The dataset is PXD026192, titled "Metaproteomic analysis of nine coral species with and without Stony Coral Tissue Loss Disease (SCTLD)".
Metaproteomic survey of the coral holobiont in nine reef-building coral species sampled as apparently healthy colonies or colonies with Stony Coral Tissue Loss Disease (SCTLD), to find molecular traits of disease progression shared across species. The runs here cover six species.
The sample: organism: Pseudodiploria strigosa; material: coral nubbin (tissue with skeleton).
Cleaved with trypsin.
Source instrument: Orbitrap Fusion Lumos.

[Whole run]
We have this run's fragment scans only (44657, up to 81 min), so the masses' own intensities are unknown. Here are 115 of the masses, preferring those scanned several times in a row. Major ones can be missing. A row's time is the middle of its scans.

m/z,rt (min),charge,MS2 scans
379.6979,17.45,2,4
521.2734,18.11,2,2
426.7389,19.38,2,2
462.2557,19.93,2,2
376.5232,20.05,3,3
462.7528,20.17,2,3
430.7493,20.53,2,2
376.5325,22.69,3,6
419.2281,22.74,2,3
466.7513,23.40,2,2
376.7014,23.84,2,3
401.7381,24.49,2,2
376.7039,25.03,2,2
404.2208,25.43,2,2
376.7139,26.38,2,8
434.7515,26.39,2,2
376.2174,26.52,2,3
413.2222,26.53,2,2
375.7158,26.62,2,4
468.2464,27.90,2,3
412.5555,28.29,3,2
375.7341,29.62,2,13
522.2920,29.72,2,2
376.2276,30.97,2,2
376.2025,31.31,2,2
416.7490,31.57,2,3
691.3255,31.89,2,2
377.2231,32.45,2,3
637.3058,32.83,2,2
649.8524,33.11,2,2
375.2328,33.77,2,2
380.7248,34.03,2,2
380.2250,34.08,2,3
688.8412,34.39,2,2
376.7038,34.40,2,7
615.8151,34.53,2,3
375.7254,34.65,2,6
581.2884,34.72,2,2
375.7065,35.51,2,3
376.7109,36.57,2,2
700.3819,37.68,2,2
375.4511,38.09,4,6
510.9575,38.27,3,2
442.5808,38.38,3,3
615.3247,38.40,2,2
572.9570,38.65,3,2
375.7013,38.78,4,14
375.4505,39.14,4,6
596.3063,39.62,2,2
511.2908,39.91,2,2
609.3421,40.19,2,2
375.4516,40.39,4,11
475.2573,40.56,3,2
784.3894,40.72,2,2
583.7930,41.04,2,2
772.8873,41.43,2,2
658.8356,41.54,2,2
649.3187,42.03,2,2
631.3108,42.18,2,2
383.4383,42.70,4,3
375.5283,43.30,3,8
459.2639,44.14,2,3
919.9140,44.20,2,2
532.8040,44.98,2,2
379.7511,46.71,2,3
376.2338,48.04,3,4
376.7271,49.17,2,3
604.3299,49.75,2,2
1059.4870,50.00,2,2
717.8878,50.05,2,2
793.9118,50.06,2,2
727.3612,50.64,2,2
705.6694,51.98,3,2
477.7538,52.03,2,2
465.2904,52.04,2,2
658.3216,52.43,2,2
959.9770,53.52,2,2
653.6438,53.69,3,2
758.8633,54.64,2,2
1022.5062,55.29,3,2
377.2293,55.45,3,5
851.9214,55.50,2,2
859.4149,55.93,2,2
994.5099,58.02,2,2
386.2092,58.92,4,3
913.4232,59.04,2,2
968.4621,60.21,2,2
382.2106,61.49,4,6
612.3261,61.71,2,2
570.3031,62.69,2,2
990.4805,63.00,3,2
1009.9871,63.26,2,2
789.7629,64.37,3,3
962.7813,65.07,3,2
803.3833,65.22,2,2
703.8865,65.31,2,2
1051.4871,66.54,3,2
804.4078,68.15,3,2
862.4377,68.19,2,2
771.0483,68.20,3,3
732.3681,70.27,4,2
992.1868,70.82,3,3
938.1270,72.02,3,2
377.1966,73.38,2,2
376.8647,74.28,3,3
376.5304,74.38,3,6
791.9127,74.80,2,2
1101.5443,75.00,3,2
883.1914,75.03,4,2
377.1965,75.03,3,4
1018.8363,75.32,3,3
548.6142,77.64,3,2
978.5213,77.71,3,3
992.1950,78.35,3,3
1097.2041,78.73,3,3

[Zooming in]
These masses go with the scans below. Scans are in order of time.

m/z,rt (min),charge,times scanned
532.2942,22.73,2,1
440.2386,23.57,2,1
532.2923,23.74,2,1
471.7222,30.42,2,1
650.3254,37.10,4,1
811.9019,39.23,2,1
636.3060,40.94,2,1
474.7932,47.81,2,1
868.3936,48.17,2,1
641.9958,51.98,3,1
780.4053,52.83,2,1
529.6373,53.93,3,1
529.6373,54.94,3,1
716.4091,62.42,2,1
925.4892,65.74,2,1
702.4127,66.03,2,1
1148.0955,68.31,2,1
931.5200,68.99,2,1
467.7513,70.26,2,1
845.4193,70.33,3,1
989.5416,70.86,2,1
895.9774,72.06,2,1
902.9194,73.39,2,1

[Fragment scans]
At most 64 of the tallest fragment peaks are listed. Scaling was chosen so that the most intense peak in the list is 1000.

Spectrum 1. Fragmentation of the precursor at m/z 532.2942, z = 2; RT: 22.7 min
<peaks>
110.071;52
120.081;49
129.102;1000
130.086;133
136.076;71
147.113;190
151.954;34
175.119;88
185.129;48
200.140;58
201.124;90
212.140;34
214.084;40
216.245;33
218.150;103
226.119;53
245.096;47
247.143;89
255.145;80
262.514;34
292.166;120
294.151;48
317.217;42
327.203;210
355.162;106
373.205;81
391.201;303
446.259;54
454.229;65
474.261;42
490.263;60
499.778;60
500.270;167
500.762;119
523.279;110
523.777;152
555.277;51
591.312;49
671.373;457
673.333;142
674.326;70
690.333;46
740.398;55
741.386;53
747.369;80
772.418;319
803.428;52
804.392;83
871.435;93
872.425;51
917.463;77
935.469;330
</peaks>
Identified fragments:
- y1, 147.113
- y2, 218.150
- y3, 317.217
- y4, 446.259
- y6, 671.373
- y7, 772.418
- y8, 935.469
- b2, 292.166
- b4, 490.263
- b6, 747.369
- b8, 917.463
- y1-H2O, 129.102
- y1-NH3, 130.086
- y2-H2O, 200.140
- y2-NH3, 201.124
- precursor-H2O++, 523.279
- precursor-NH3++, 523.777
- internal-PQE, 355.162
- internal-PQEV, 454.229
- Y immonium, 136.076
Sequence: KYTPQEVAK
Estimated confidence: confident, 99%
Alternatives: none

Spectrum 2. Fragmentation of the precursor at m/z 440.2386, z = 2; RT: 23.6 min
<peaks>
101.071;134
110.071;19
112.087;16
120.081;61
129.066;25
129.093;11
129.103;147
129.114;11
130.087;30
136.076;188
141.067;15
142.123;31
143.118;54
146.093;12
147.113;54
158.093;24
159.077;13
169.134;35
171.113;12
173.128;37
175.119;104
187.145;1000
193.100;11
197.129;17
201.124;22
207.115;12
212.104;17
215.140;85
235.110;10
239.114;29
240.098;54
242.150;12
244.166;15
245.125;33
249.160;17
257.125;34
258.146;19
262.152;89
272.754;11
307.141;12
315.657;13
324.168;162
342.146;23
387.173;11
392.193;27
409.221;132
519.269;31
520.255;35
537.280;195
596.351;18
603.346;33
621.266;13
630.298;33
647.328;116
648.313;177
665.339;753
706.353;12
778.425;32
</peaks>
Identified fragments:
- y1, 175.119
- y2, 262.152
- y3, 409.221
- y4, 537.280
- y5, 665.339
- y6, 778.425
- b2, 215.140
- y1-NH3, 158.093
- y2-NH3, 245.125
- y3-NH3, 392.193
- y4-H2O, 519.269
- y4-NH3, 520.255
- y5-H2O, 647.328
- y5-NH3, 648.313
- y5-H2O++, 324.168
- b2-H2O, 197.129
- a2, 187.145
- internal-FS-CO, 207.115
- internal-FS, 235.110
- internal-IQ, 242.150
- internal-QQ, 257.125
- Q immonium, 101.071
- R-NH3 immonium, 112.087
- F immonium, 120.081
- R immonium, 129.114
Sequence: TIQQFSR
Estimated confidence: leaning, 75%
Alternatives: TLQQFSR (doubtful, 25%)
These differ only by I and L, which have the same mass.

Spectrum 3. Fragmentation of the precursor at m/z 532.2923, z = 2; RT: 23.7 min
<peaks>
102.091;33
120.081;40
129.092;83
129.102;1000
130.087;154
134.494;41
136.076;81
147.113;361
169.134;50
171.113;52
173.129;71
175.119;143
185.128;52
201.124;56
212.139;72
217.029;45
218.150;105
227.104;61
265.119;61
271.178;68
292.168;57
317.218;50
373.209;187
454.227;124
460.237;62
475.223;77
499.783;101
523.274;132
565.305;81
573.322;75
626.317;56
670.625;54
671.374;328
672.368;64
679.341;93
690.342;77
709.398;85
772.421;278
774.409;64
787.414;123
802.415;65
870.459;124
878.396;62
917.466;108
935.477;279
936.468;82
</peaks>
The same precursor as scan 1. Shared peaks include that scan's b2, b8, y1, y2, y3, y6, y7 and y8.
Identified fragments:
- y1, 147.113
- y2, 218.150
- y3, 317.218
- y6, 671.374
- y7, 772.421
- y8, 935.477
- b2, 292.168
- b8, 917.466
- y1-H2O, 129.102
- y1-NH3, 130.087
- y2-NH3, 201.124
- internal-PQEV, 454.227
- Y immonium, 136.076
Sequence: KYTPQEVAK
Estimated confidence: confident, 99%
Alternatives: none

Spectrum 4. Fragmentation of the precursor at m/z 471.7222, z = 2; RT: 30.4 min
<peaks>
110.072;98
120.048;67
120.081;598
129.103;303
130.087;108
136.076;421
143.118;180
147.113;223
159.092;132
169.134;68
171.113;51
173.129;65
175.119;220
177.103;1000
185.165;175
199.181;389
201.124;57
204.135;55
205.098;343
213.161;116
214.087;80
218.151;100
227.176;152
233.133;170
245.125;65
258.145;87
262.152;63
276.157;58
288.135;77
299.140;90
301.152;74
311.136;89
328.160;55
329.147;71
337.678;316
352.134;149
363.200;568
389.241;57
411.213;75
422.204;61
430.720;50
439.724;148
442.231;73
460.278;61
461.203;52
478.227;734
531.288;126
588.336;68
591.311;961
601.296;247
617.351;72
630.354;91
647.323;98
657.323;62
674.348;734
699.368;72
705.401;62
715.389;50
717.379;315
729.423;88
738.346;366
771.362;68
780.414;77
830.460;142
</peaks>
Identified fragments:
- y1, 175.119
- y2, 262.152
- y3, 363.200
- y4, 478.227
- y5, 591.311
- y6, 738.346
- b2, 205.098
- b3, 352.134
- y2-NH3, 245.125
- y4-NH3, 461.203
- y6-CH4SO, 674.348
- b3-CH4SO, 288.135
- a2, 177.103
- precursor-CH4SO++, 439.724
- F immonium, 120.081
Sequence: GFM(+15.99)IDTSR
Estimated confidence: confident, 99%
Alternatives: none

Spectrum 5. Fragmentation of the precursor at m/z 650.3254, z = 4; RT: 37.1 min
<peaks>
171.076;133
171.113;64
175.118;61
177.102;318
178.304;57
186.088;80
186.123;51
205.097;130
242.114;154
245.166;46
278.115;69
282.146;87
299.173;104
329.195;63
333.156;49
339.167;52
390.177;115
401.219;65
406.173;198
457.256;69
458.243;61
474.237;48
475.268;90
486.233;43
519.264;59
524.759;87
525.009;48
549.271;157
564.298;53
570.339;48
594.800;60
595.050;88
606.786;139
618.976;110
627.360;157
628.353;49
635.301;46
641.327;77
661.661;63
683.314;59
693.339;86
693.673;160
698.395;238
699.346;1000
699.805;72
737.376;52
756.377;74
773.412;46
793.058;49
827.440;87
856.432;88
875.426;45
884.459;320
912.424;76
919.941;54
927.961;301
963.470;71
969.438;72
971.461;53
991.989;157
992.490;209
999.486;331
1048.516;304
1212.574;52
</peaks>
Identified fragments:
- y1, 175.118
- y3, 329.195
- y4, 457.256
- y5, 570.339
- y6, 627.360
- y7, 698.395
- y8, 827.440
- y9, 884.459
- y10, 999.486
- y11++, 564.298
- y19++, 927.961
- y19+++, 618.976
- y20++, 963.470
- y21++, 991.989
- y21+++, 661.661
- y22++, 1048.516
- y22+++, 699.346
- b2, 205.097
- b3, 333.156
- b4, 390.177
- b26++, 1212.574
- b5-NH3, 486.233
- a2, 177.102
- internal-P(+15.99)G, 171.076
- internal-GL, 171.113
- internal-QG, 186.088
- internal-GK, 186.123
- internal-P(+15.99)GA, 242.114
- internal-QGL, 299.173
- y21++ M+1, 992.490
Sequence: GFQGLP(+15.99)GAP(+15.99)GRDGTAGKDGEAGLQGPR
Estimated confidence: leaning, 75%
Alternatives: none

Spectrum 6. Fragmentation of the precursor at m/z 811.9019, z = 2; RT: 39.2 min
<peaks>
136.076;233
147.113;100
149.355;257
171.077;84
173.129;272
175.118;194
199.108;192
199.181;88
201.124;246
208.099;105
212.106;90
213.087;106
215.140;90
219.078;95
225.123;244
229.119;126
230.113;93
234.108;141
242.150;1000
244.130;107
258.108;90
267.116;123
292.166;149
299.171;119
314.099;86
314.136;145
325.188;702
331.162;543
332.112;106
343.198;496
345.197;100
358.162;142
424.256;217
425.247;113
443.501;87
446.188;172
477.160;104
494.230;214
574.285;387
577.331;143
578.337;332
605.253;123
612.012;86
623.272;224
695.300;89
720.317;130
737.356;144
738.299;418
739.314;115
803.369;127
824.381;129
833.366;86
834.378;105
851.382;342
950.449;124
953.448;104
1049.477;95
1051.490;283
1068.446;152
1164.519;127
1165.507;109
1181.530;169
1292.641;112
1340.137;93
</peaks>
Identified fragments:
- y2, 234.108
- y3, 331.162
- y4, 446.188
- y5, 574.285
- y6, 737.356
- y7, 824.381
- y9, 1068.446
- y10, 1181.530
- b2, 242.150
- b3, 343.198
- b11, 1292.641
- y3-NH3, 314.136
- y6-NH3, 720.317
- y10-NH3, 1164.519
- b2-NH3, 225.123
- b3-H2O, 325.188
- b4-H2O, 424.256
- b4-NH3, 425.247
- internal-TV-CO, 173.129
- internal-PT, 199.108
- internal-TV, 201.124
- internal-DP, 213.087
- internal-LD, 229.119
- internal-QT, 230.113
- internal-KD, 244.130
- internal-YK, 292.166
- internal-DES-H2O, 314.099
- internal-DES, 332.112
- internal-LDE, 358.162
- Y immonium, 136.076
Sequence: LQTVLDESYKDPTN
Estimated confidence: confident, 99%
Alternatives: none

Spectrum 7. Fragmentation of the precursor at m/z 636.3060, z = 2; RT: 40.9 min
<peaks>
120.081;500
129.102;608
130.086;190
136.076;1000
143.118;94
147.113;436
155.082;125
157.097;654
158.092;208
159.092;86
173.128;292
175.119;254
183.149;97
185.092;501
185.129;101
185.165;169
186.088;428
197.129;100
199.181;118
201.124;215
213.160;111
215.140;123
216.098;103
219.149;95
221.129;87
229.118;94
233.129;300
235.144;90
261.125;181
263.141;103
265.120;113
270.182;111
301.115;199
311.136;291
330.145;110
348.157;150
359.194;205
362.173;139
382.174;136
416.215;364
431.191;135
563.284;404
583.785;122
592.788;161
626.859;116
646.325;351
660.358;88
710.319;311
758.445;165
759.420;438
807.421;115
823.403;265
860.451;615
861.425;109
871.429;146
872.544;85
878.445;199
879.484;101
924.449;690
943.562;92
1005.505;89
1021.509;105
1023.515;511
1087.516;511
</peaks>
Identified fragments:
- y1, 147.113
- y3, 359.194
- y4, 416.215
- y5, 563.284
- y6, 710.319
- y7, 823.403
- y8, 924.449
- y9, 1087.516
- y10++, 592.788
- b2, 185.092
- b3, 348.157
- y1-H2O, 129.102
- y1-NH3, 130.086
- y6-CH4SO, 646.325
- y8-CH4SO, 860.451
- y9-CH4SO, 1023.515
- y10-H2O++, 583.785
- b3-H2O, 330.145
- b4-H2O, 431.191
- a2, 157.097
- internal-GP, 155.082
- internal-TI-H2O, 197.129
- internal-TI, 215.140
- internal-PY-CO, 233.129
- internal-PY, 261.125
- internal-YT, 265.120
- internal-PYT, 362.173
- F immonium, 120.081
- Y immonium, 136.076
Sequence: SPYTIM(+15.99)FGPDK
Estimated confidence: confident, 99%
Alternatives: none

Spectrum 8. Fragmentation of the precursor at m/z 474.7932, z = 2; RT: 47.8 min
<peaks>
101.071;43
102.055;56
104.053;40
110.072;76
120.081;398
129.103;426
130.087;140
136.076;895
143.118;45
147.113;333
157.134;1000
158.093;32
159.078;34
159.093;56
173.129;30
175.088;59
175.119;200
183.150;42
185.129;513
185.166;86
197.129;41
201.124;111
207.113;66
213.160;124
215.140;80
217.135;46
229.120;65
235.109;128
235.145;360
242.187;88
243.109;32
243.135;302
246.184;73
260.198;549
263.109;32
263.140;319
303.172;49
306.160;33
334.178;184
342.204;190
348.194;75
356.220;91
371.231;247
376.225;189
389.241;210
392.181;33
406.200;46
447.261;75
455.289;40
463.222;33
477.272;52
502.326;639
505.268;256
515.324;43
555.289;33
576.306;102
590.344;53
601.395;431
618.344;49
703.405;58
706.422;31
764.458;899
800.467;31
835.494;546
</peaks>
Identified fragments:
- y1, 147.113
- y2, 260.198
- y3, 389.241
- y4, 502.326
- y5, 601.395
- y6, 764.458
- y7, 835.494
- b2, 185.129
- b3, 348.194
- b4, 447.261
- y1-H2O, 129.103
- y1-NH3, 130.087
- y2-H2O, 242.187
- y3-H2O, 371.231
- a2, 157.134
- internal-VL-CO, 185.166
- internal-AY-CO, 207.113
- internal-VL, 213.160
- internal-LE-CO, 215.140
- internal-AY, 235.109
- internal-YV-CO, 235.145
- internal-LE, 243.135
- internal-YV, 263.140
- internal-AYV, 334.178
- internal-VLE, 342.204
- internal-LEL, 356.220
- internal-YVL, 376.225
- internal-VLEL, 455.289
- internal-YVLE, 505.268
- E immonium, 102.055
- Y immonium, 136.076
Sequence: LAYVLELK
Estimated confidence: confident, 99%
Alternatives: none

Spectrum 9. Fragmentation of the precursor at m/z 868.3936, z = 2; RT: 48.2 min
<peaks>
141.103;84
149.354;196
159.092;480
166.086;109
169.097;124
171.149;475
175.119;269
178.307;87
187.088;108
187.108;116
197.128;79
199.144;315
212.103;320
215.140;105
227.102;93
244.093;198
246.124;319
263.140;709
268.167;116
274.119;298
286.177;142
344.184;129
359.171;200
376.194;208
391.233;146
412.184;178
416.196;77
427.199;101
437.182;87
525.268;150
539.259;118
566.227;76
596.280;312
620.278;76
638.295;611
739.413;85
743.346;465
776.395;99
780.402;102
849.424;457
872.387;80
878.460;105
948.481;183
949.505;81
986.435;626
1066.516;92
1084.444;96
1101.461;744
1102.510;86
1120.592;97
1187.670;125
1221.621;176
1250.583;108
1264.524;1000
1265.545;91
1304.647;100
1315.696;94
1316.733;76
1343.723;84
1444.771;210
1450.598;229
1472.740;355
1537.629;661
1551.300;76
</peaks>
Identified fragments:
- y1, 175.119
- y3, 376.194
- y4, 539.259
- y5, 596.280
- y6, 743.346
- y7, 872.387
- y8, 986.435
- y9, 1101.461
- y10, 1264.524
- y11, 1450.598
- y12, 1537.629
- b2, 199.144
- b3, 286.177
- y3-NH3, 359.171
- y9-NH3, 1084.444
- b3-H2O, 268.167
- a2, 171.149
- internal-VS-H2O, 169.097
- internal-VS, 187.108
- internal-NE, 244.093
- internal-SW-CO, 246.124
- internal-SW, 274.119
- internal-SWY, 437.182
- W immonium, 159.092
Sequence: VVSWYDNEFGYSNR
Estimated confidence: confident, 99%
Alternatives: none

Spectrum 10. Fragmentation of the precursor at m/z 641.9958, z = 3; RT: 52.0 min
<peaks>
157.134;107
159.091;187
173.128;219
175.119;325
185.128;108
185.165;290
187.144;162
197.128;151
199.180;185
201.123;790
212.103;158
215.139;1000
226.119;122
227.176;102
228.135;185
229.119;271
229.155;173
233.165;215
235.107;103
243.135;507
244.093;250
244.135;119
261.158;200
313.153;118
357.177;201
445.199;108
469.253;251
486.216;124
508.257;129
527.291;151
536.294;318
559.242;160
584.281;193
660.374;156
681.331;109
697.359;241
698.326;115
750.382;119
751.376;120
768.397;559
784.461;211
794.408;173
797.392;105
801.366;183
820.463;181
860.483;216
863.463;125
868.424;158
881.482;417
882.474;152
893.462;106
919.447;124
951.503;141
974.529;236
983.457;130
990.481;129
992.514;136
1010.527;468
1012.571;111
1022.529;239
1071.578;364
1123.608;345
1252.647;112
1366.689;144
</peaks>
Identified fragments:
- y2, 261.158
- y4, 469.253
- y5, 584.281
- y6, 697.359
- y7, 768.397
- y8, 881.482
- y9, 1010.527
- y10, 1123.608
- y11, 1252.647
- y12, 1366.689
- b2, 243.135
- b4, 445.199
- b7, 801.366
- y7-H2O, 750.382
- y7-NH3, 751.376
- y8-H2O, 863.463
- y9-H2O, 992.514
- a2, 215.139
- internal-INE, 357.177
- internal-NELE, 486.216
Sequence: LESDINELEIALDHANK
Estimated confidence: confident, 99%
Alternatives: none

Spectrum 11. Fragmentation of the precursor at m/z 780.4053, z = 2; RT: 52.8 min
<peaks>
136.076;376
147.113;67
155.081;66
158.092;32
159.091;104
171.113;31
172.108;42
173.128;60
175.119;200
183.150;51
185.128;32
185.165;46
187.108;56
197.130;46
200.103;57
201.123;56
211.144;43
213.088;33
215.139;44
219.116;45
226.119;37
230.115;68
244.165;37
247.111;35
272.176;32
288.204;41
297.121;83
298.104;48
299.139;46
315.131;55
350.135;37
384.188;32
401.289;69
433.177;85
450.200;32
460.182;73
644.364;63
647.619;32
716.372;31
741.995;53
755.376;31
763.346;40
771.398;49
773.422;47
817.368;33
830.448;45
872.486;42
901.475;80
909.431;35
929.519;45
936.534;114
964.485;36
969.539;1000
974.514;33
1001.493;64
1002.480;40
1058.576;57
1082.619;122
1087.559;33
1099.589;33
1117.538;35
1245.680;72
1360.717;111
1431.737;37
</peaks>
Identified fragments:
- y1, 175.119
- y2, 288.204
- y3, 401.289
- y5, 644.364
- y6, 773.422
- y7, 872.486
- y8, 969.539
- y9, 1082.619
- y10, 1245.680
- y11, 1360.717
- y12, 1431.737
- y12++, 716.372
- b2, 200.103
- b3, 315.131
- y1-NH3, 158.092
- b3-H2O, 297.121
- b3-NH3, 298.104
- b4-H2O, 460.182
- a2, 172.108
- precursor-H2O++, 771.398
- internal-LP-CO, 183.150
- internal-PV, 197.130
- internal-LP, 211.144
- internal-ADY, 350.135
- Y immonium, 136.076
Sequence: QADYLPVEQDLLR
Estimated confidence: confident, 99%
Alternatives: none

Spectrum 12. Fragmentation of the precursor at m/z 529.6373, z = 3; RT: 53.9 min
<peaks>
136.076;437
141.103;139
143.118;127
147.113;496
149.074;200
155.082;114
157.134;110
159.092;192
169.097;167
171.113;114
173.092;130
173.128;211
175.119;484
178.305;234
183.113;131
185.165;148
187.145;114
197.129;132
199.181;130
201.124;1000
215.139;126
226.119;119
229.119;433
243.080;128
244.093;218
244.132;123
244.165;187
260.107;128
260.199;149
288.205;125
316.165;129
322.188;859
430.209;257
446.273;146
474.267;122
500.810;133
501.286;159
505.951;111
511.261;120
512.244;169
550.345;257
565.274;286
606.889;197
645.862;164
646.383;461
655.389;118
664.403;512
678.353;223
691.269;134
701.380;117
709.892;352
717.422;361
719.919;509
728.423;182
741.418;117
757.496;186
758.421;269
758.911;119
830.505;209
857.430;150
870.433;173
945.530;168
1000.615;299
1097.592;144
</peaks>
Identified fragments:
- y1, 147.113
- y2, 260.199
- y6, 757.496
- y8, 1000.615
- y8++, 500.810
- y9++, 550.345
- y10++, 606.889
- y11++, 664.403
- y12++, 728.423
- b2, 260.107
- y11-H2O++, 655.389
- y12-NH3++, 719.919
- b2-NH3, 243.080
Sequence: MQDLVDKLQQKIK
Estimated confidence: confident, 99%
Alternatives: none

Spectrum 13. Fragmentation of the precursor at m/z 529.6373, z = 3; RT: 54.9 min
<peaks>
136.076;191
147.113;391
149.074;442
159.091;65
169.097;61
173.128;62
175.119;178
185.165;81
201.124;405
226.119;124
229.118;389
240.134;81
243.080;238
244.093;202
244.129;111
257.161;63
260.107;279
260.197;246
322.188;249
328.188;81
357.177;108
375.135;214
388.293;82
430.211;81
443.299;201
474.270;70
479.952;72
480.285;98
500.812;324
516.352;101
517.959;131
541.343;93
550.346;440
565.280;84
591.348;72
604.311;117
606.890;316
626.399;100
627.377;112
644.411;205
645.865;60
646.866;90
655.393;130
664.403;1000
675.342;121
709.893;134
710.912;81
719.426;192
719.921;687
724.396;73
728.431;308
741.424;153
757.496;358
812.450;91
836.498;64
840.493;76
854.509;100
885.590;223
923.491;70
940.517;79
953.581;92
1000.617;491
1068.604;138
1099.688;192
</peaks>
The same precursor as scan 12. The peaks in common include scan 12's y2, y6, y8, y8++, y9++, y10++, y11++ and y12++.
Identified fragments:
- y1, 147.113
- y2, 260.197
- y3, 388.293
- y4, 516.352
- y5, 644.411
- y6, 757.496
- y7, 885.590
- y7++, 443.299
- y8, 1000.617
- y8++, 500.812
- y9, 1099.688
- y9++, 550.346
- y10++, 606.890
- y11++, 664.403
- y12++, 728.431
- b2, 260.107
- b3, 375.135
- y9-H2O++, 541.343
- y11-H2O++, 655.393
- y12-H2O++, 719.426
- y12-NH3++, 719.921
- b2-NH3, 243.080
- internal-DL-CO, 201.124
- internal-DL, 229.118
- internal-QD, 244.093
- internal-DK, 244.129
- internal-QK, 257.161
- internal-DLV, 328.188
- internal-QDL, 357.177
Sequence: MQDLVDKLQQKIK
Estimated confidence: confident, 99%
Alternatives: none

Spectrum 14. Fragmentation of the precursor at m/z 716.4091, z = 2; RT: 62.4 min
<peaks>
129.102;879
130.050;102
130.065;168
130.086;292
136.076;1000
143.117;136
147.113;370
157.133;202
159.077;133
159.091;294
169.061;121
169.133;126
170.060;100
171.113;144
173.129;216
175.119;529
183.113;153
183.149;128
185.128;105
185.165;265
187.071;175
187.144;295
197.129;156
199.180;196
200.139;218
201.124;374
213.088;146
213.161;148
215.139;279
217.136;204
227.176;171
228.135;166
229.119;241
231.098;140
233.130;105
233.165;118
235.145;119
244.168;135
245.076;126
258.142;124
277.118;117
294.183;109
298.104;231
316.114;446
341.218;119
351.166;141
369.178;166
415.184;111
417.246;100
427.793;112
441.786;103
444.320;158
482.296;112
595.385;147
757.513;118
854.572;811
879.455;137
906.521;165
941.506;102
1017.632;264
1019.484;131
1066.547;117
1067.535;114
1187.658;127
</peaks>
Identified fragments:
- y1, 147.113
- y4, 444.320
- y7, 757.513
- y8, 854.572
- y8++, 427.793
- y9, 1017.632
- b2, 187.071
- b4, 415.184
- y1-H2O, 129.102
- y1-NH3, 130.086
- b2-H2O, 169.061
- a2, 159.077
- internal-PTLVA, 482.296
- internal-PTLVAL, 595.385
- Y immonium, 136.076
Sequence: EGDIYPTLVALLK
Estimated confidence: fairly confident, 85%
Alternatives: none

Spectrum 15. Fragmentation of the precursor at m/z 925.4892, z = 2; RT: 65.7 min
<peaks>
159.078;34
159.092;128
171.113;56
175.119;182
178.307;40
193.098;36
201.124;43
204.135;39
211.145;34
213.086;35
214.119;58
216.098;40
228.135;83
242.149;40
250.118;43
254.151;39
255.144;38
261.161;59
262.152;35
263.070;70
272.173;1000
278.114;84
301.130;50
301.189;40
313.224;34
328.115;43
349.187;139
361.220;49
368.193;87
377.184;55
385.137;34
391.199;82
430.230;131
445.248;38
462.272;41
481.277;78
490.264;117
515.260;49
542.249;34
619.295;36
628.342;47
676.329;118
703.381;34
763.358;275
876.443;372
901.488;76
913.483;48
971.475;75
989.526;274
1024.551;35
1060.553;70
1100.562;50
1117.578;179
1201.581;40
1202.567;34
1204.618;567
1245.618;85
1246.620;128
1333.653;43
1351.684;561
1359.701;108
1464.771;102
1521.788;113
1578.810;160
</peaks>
Identified fragments:
- y1, 175.119
- y2, 262.152
- y3, 361.220
- y4, 490.264
- y6, 676.329
- y7, 763.358
- y8, 876.443
- y9, 989.526
- y10, 1117.578
- y11, 1204.618
- y12, 1351.684
- y13, 1464.771
- y14, 1521.788
- y15, 1578.810
- b2, 159.078
- y10-NH3, 1100.562
- b3-H2O, 254.151
- b5-H2O, 368.193
- b6-H2O, 481.277
- b7-H2O, 628.342
- internal-IG, 171.113
- internal-LS, 201.124
- internal-SQ, 216.098
- internal-IGG, 228.135
- internal-QI, 242.149
- internal-LF, 261.161
Sequence: GTIGGLFSQILSGEEVSR
Estimated confidence: confident, 99%
Alternatives: none
Further peaks fit a co-eluting peptide: VGGYILGEFGNLIAGDPR/2 at m/z 924.49, with b3 214.119, y2 272.173, b4 377.184, y5 515.260, y12 1245.618

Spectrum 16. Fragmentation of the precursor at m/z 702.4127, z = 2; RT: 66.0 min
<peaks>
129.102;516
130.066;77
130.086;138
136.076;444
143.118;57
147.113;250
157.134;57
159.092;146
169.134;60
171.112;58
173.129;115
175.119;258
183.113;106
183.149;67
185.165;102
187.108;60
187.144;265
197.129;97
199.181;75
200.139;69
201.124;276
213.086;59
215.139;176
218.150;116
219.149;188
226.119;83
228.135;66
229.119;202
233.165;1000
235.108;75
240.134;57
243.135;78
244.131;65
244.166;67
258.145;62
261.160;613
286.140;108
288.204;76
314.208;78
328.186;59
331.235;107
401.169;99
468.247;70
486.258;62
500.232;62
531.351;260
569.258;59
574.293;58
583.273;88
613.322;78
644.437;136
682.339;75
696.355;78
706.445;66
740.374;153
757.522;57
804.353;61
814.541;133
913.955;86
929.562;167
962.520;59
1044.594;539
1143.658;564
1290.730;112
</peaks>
Identified fragments:
- y1, 147.113
- y2, 218.150
- y3, 331.235
- y5, 531.351
- y6, 644.437
- y7, 757.522
- y8, 814.541
- y9, 929.562
- y10, 1044.594
- y11, 1143.658
- y12, 1290.730
- b2, 261.160
- y1-H2O, 129.102
- y1-NH3, 130.086
- y2-H2O, 200.139
- y2-NH3, 201.124
- y3-NH3, 314.208
- a2, 233.165
- internal-GL-CO, 143.118
- internal-GL, 171.112
- internal-DGL, 286.140
- internal-DDGL, 401.169
Sequence: IFVDDGLISLIAK
Estimated confidence: confident, 99%
Alternatives: none

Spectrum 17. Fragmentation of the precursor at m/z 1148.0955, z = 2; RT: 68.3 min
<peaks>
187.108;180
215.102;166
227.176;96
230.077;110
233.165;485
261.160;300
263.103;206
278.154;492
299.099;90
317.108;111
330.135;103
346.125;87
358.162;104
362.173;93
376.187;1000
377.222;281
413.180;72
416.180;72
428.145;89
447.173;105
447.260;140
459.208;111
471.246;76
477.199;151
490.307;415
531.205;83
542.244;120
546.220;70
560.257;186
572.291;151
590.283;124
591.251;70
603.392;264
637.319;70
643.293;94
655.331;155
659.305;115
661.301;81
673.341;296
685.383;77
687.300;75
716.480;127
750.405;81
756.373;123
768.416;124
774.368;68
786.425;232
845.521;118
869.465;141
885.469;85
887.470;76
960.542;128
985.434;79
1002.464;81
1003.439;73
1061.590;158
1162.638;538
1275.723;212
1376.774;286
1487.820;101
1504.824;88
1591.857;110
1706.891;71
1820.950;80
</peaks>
Identified fragments:
- y2, 278.154
- y3, 377.222
- y4, 490.307
- y5, 603.392
- y6, 716.480
- y7, 845.521
- y8, 960.542
- y9, 1061.590
- y10, 1162.638
- y11, 1275.723
- y12, 1376.774
- y13, 1504.824
- y14, 1591.857
- y16, 1820.950
- b2, 261.160
- b3, 376.187
- b5, 590.283
- y13-NH3, 1487.820
- b6-NH3, 687.300
- b9-H2O, 1002.464
- b9-NH3, 1003.439
- a2, 233.165
- internal-DV-CO, 187.108
- internal-DV, 215.102
- internal-LL, 227.176
- internal-DN, 230.077
- internal-FD, 263.103
- internal-DNS-H2O, 299.099
- internal-DNS, 317.108
- internal-TDE, 346.125
- internal-DEL, 358.162
- internal-FDV, 362.173
- internal-VDNS, 416.180
- internal-TTDE, 447.173
- internal-TDEL, 459.208
- internal-DELL, 471.246
- internal-FDVD, 477.199
Sequence: IFDVDNSQTITTDELLLVMK
Estimated confidence: confident, 99%
Alternatives: none

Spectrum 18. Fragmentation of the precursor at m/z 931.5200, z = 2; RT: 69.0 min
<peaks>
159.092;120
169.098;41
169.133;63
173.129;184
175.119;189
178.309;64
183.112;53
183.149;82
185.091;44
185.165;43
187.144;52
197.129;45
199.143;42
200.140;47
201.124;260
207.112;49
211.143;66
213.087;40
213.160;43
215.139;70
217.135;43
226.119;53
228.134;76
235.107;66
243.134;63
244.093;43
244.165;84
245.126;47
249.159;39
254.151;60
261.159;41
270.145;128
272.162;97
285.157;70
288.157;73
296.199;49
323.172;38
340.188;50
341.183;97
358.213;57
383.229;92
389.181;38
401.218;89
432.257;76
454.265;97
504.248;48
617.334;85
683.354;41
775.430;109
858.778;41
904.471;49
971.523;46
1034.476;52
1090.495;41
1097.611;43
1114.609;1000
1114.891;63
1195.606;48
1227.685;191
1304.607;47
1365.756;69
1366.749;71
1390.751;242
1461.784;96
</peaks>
Identified fragments:
- y1, 175.119
- y4, 432.257
- y7, 775.430
- y8, 904.471
- y10, 1114.609
- y11, 1227.685
- y12, 1390.751
- y13, 1461.784
- b2, 201.124
- b3, 288.157
- y2-NH3, 245.126
- b2-H2O, 183.112
- b3-H2O, 270.145
- b4-H2O, 383.229
- b5-H2O, 454.265
- b6-H2O, 617.334
- a2, 173.129
- internal-LP-CO, 183.149
- internal-LT-CO, 187.144
- internal-LT-H2O, 197.129
- internal-AY-CO, 207.112
- internal-LP, 211.143
- internal-LT, 215.139
- internal-AY, 235.107
- internal-LE, 243.134
- internal-SLA-H2O, 254.151
- internal-SLA, 272.162
- internal-PLE, 340.188
Sequence: SISLAYLPLELTELGSR
Estimated confidence: confident, 99%
Alternatives: none

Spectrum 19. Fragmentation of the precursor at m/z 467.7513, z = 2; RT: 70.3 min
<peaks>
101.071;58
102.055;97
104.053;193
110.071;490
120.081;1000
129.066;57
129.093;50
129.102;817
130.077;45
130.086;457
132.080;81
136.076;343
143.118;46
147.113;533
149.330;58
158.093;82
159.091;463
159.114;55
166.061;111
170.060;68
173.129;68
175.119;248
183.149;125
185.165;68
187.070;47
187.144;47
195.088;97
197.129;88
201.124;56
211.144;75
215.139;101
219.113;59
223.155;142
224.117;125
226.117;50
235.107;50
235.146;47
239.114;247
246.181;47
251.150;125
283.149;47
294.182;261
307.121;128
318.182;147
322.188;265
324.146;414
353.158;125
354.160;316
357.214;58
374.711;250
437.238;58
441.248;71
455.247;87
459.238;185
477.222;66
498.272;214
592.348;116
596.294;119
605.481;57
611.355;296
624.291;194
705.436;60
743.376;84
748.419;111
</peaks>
Identified fragments:
- y1, 147.113
- y2, 294.182
- y3, 441.248
- y4, 498.272
- y5, 611.355
- y6, 748.419
- y6++, 374.711
- b2, 324.146
- b3, 437.238
- y1-H2O, 129.102
- y1-NH3, 130.086
- precursor-NH3++, 459.238
- internal-HL-CO, 223.155
- internal-HL, 251.150
- internal-LGF, 318.182
- H immonium, 110.071
- F immonium, 120.081
- W immonium, 159.091
Sequence: WHLGFFK
Estimated confidence: confident, 99%
Alternatives: none

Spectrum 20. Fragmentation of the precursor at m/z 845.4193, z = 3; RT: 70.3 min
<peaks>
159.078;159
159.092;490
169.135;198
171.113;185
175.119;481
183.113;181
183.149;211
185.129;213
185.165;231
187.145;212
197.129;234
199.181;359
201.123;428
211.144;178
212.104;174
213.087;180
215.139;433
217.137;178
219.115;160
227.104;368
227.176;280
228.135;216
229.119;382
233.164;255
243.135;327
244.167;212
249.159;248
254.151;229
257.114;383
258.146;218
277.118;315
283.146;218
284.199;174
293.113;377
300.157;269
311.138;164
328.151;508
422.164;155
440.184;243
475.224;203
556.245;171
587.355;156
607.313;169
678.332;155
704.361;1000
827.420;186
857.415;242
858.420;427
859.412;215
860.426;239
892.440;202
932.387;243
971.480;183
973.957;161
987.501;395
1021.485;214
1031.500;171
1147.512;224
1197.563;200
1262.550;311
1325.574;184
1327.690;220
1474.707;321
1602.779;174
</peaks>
Identified fragments:
- y4, 556.245
- y7, 932.387
- y9, 1147.512
- y10, 1262.550
- y12, 1474.707
- y13, 1602.779
- y16++, 973.957
- b2, 257.114
- b3, 328.151
- b4, 475.224
- a2, 229.119
- a3, 300.157
- W immonium, 159.092
Sequence: (+42.01)-VDAFLGTWKLVDSKNFDDYMK
Estimated confidence: fairly confident, 90%
Alternatives: none

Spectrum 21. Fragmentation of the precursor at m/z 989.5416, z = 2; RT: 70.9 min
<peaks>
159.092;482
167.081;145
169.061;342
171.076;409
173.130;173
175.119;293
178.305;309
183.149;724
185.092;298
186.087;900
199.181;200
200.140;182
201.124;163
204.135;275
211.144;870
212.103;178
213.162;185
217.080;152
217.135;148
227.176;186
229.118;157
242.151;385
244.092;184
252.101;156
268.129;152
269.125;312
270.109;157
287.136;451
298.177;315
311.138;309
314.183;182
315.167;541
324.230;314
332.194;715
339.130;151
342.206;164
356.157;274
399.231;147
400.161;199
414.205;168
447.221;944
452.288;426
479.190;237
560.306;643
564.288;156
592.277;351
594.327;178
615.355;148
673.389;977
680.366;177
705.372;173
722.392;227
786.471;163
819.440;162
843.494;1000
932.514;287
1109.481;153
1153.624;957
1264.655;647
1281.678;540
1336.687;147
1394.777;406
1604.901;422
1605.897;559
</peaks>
Identified fragments:
- y2, 204.135
- y3, 332.194
- y4, 447.221
- y5, 560.306
- y6, 673.389
- y7, 786.471
- y8, 843.494
- y10, 1153.624
- y11, 1281.678
- y12, 1394.777
- y14, 1604.901
- b2, 186.087
- b3, 287.136
- y3-H2O, 314.183
- y3-NH3, 315.167
- y11-NH3, 1264.655
- b2-NH3, 169.061
- b3-H2O, 269.125
- b3-NH3, 270.109
- b4-H2O, 356.157
- b7-NH3, 680.366
- internal-SP-H2O, 167.081
- internal-PL-CO, 183.149
- internal-SP, 185.092
- internal-LL-CO, 199.181
- internal-LD-CO, 201.124
- internal-PL, 211.144
- internal-LL, 227.176
- internal-LD, 229.118
- internal-LQ, 242.151
- internal-DQ, 244.092
- internal-SPL, 298.177
- internal-YF, 311.138
- internal-PLL, 324.230
- internal-LLD, 342.206
- internal-PLLQ, 452.288
- internal-PLLQY, 615.355
- y14 M+1, 1605.897
Sequence: GQTSPLLQYFGILLDQGK
Estimated confidence: confident, 99%
Alternatives: none

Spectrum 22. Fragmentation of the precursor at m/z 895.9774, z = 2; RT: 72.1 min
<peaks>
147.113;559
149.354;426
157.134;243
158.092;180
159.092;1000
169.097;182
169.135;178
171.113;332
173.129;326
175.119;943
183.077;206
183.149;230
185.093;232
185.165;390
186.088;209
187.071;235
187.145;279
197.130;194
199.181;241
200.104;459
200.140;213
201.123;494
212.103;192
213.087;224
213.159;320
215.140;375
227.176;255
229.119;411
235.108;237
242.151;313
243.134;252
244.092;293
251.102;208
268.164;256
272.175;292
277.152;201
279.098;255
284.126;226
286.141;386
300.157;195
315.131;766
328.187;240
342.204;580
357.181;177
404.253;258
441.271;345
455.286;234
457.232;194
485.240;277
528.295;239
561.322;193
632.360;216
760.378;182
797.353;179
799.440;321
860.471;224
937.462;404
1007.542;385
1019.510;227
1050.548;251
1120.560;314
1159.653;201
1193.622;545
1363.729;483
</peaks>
Identified fragments:
- y1, 147.113
- y4, 404.253
- y6, 632.360
- y8, 860.471
- y9, 1007.542
- y10, 1193.622
- y12, 1363.729
- b2, 200.104
- b3, 315.131
- b5, 485.240
- y2-H2O, 200.140
- y2-NH3, 201.123
- b2-NH3, 183.077
- internal-DIG, 286.141
- internal-DIL, 342.204
- internal-DILD, 457.232
- W immonium, 159.092
Sequence: AQDIGIWFDILDSVAK
Estimated confidence: fairly confident, 90%
Alternatives: none

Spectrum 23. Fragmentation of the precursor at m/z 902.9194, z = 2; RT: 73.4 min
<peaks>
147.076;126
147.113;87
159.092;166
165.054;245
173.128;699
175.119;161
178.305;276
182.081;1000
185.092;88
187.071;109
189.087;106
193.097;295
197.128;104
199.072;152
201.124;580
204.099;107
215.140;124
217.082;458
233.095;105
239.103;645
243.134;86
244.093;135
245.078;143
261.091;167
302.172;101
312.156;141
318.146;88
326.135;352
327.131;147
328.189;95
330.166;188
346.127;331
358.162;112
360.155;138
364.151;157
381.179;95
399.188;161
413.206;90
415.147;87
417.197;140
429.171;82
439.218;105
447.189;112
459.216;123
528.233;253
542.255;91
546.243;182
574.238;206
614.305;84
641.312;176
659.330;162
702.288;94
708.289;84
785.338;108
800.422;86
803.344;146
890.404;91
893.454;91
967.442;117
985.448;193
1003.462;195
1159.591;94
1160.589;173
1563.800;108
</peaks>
Identified fragments:
- y1, 182.081
- y2, 239.103
- y3, 326.135
- y4, 439.218
- b2, 201.124
- b3, 302.172
- b4, 417.197
- b5, 546.243
- b6, 659.330
- b9, 1003.462
- b4-H2O, 399.188
- b5-H2O, 528.233
- b6-H2O, 641.312
- b9-H2O, 985.448
- a2, 173.128
- internal-TD-CO, 189.087
- internal-IT-H2O, 197.128
- internal-TD-H2O, 199.072
- internal-IT, 215.140
- internal-TD, 217.082
- internal-EL, 243.134
- internal-DQ, 244.093
- internal-DE, 245.078
- internal-ITD-H2O, 312.156
- internal-ITD, 330.166
- internal-TDE, 346.127
- internal-DEL, 358.162
- internal-FSE, 364.151
Sequence: SITDELDQTFSELSGY
Estimated confidence: fairly confident, 90%
Alternatives: none

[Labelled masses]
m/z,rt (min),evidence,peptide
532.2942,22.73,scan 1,KYTPQEVAK
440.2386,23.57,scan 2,TIQQFSR (I or L uncertain)
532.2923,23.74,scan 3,KYTPQEVAK
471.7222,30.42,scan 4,GFM(+15.99)IDTSR
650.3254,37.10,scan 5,GFQGLP(+15.99)GAP(+15.99)GRDGTAGKDGEAGLQGPR (uncertain)
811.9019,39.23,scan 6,LQTVLDESYKDPTN
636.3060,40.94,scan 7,SPYTIM(+15.99)FGPDK
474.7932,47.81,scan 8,LAYVLELK
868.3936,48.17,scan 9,VVSWYDNEFGYSNR
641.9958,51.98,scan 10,LESDINELEIALDHANK
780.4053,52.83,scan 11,QADYLPVEQDLLR
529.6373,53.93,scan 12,MQDLVDKLQQKIK
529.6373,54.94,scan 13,MQDLVDKLQQKIK
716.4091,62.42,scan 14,EGDIYPTLVALLK
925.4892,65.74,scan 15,GTIGGLFSQILSGEEVSR
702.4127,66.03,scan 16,IFVDDGLISLIAK
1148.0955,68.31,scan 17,IFDVDNSQTITTDELLLVMK
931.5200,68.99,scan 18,SISLAYLPLELTELGSR
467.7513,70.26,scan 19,WHLGFFK
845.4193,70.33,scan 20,(+42.01)-VDAFLGTWKLVDSKNFDDYMK
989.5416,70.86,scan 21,GQTSPLLQYFGILLDQGK
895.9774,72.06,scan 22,AQDIGIWFDILDSVAK
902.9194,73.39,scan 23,SITDELDQTFSELSGY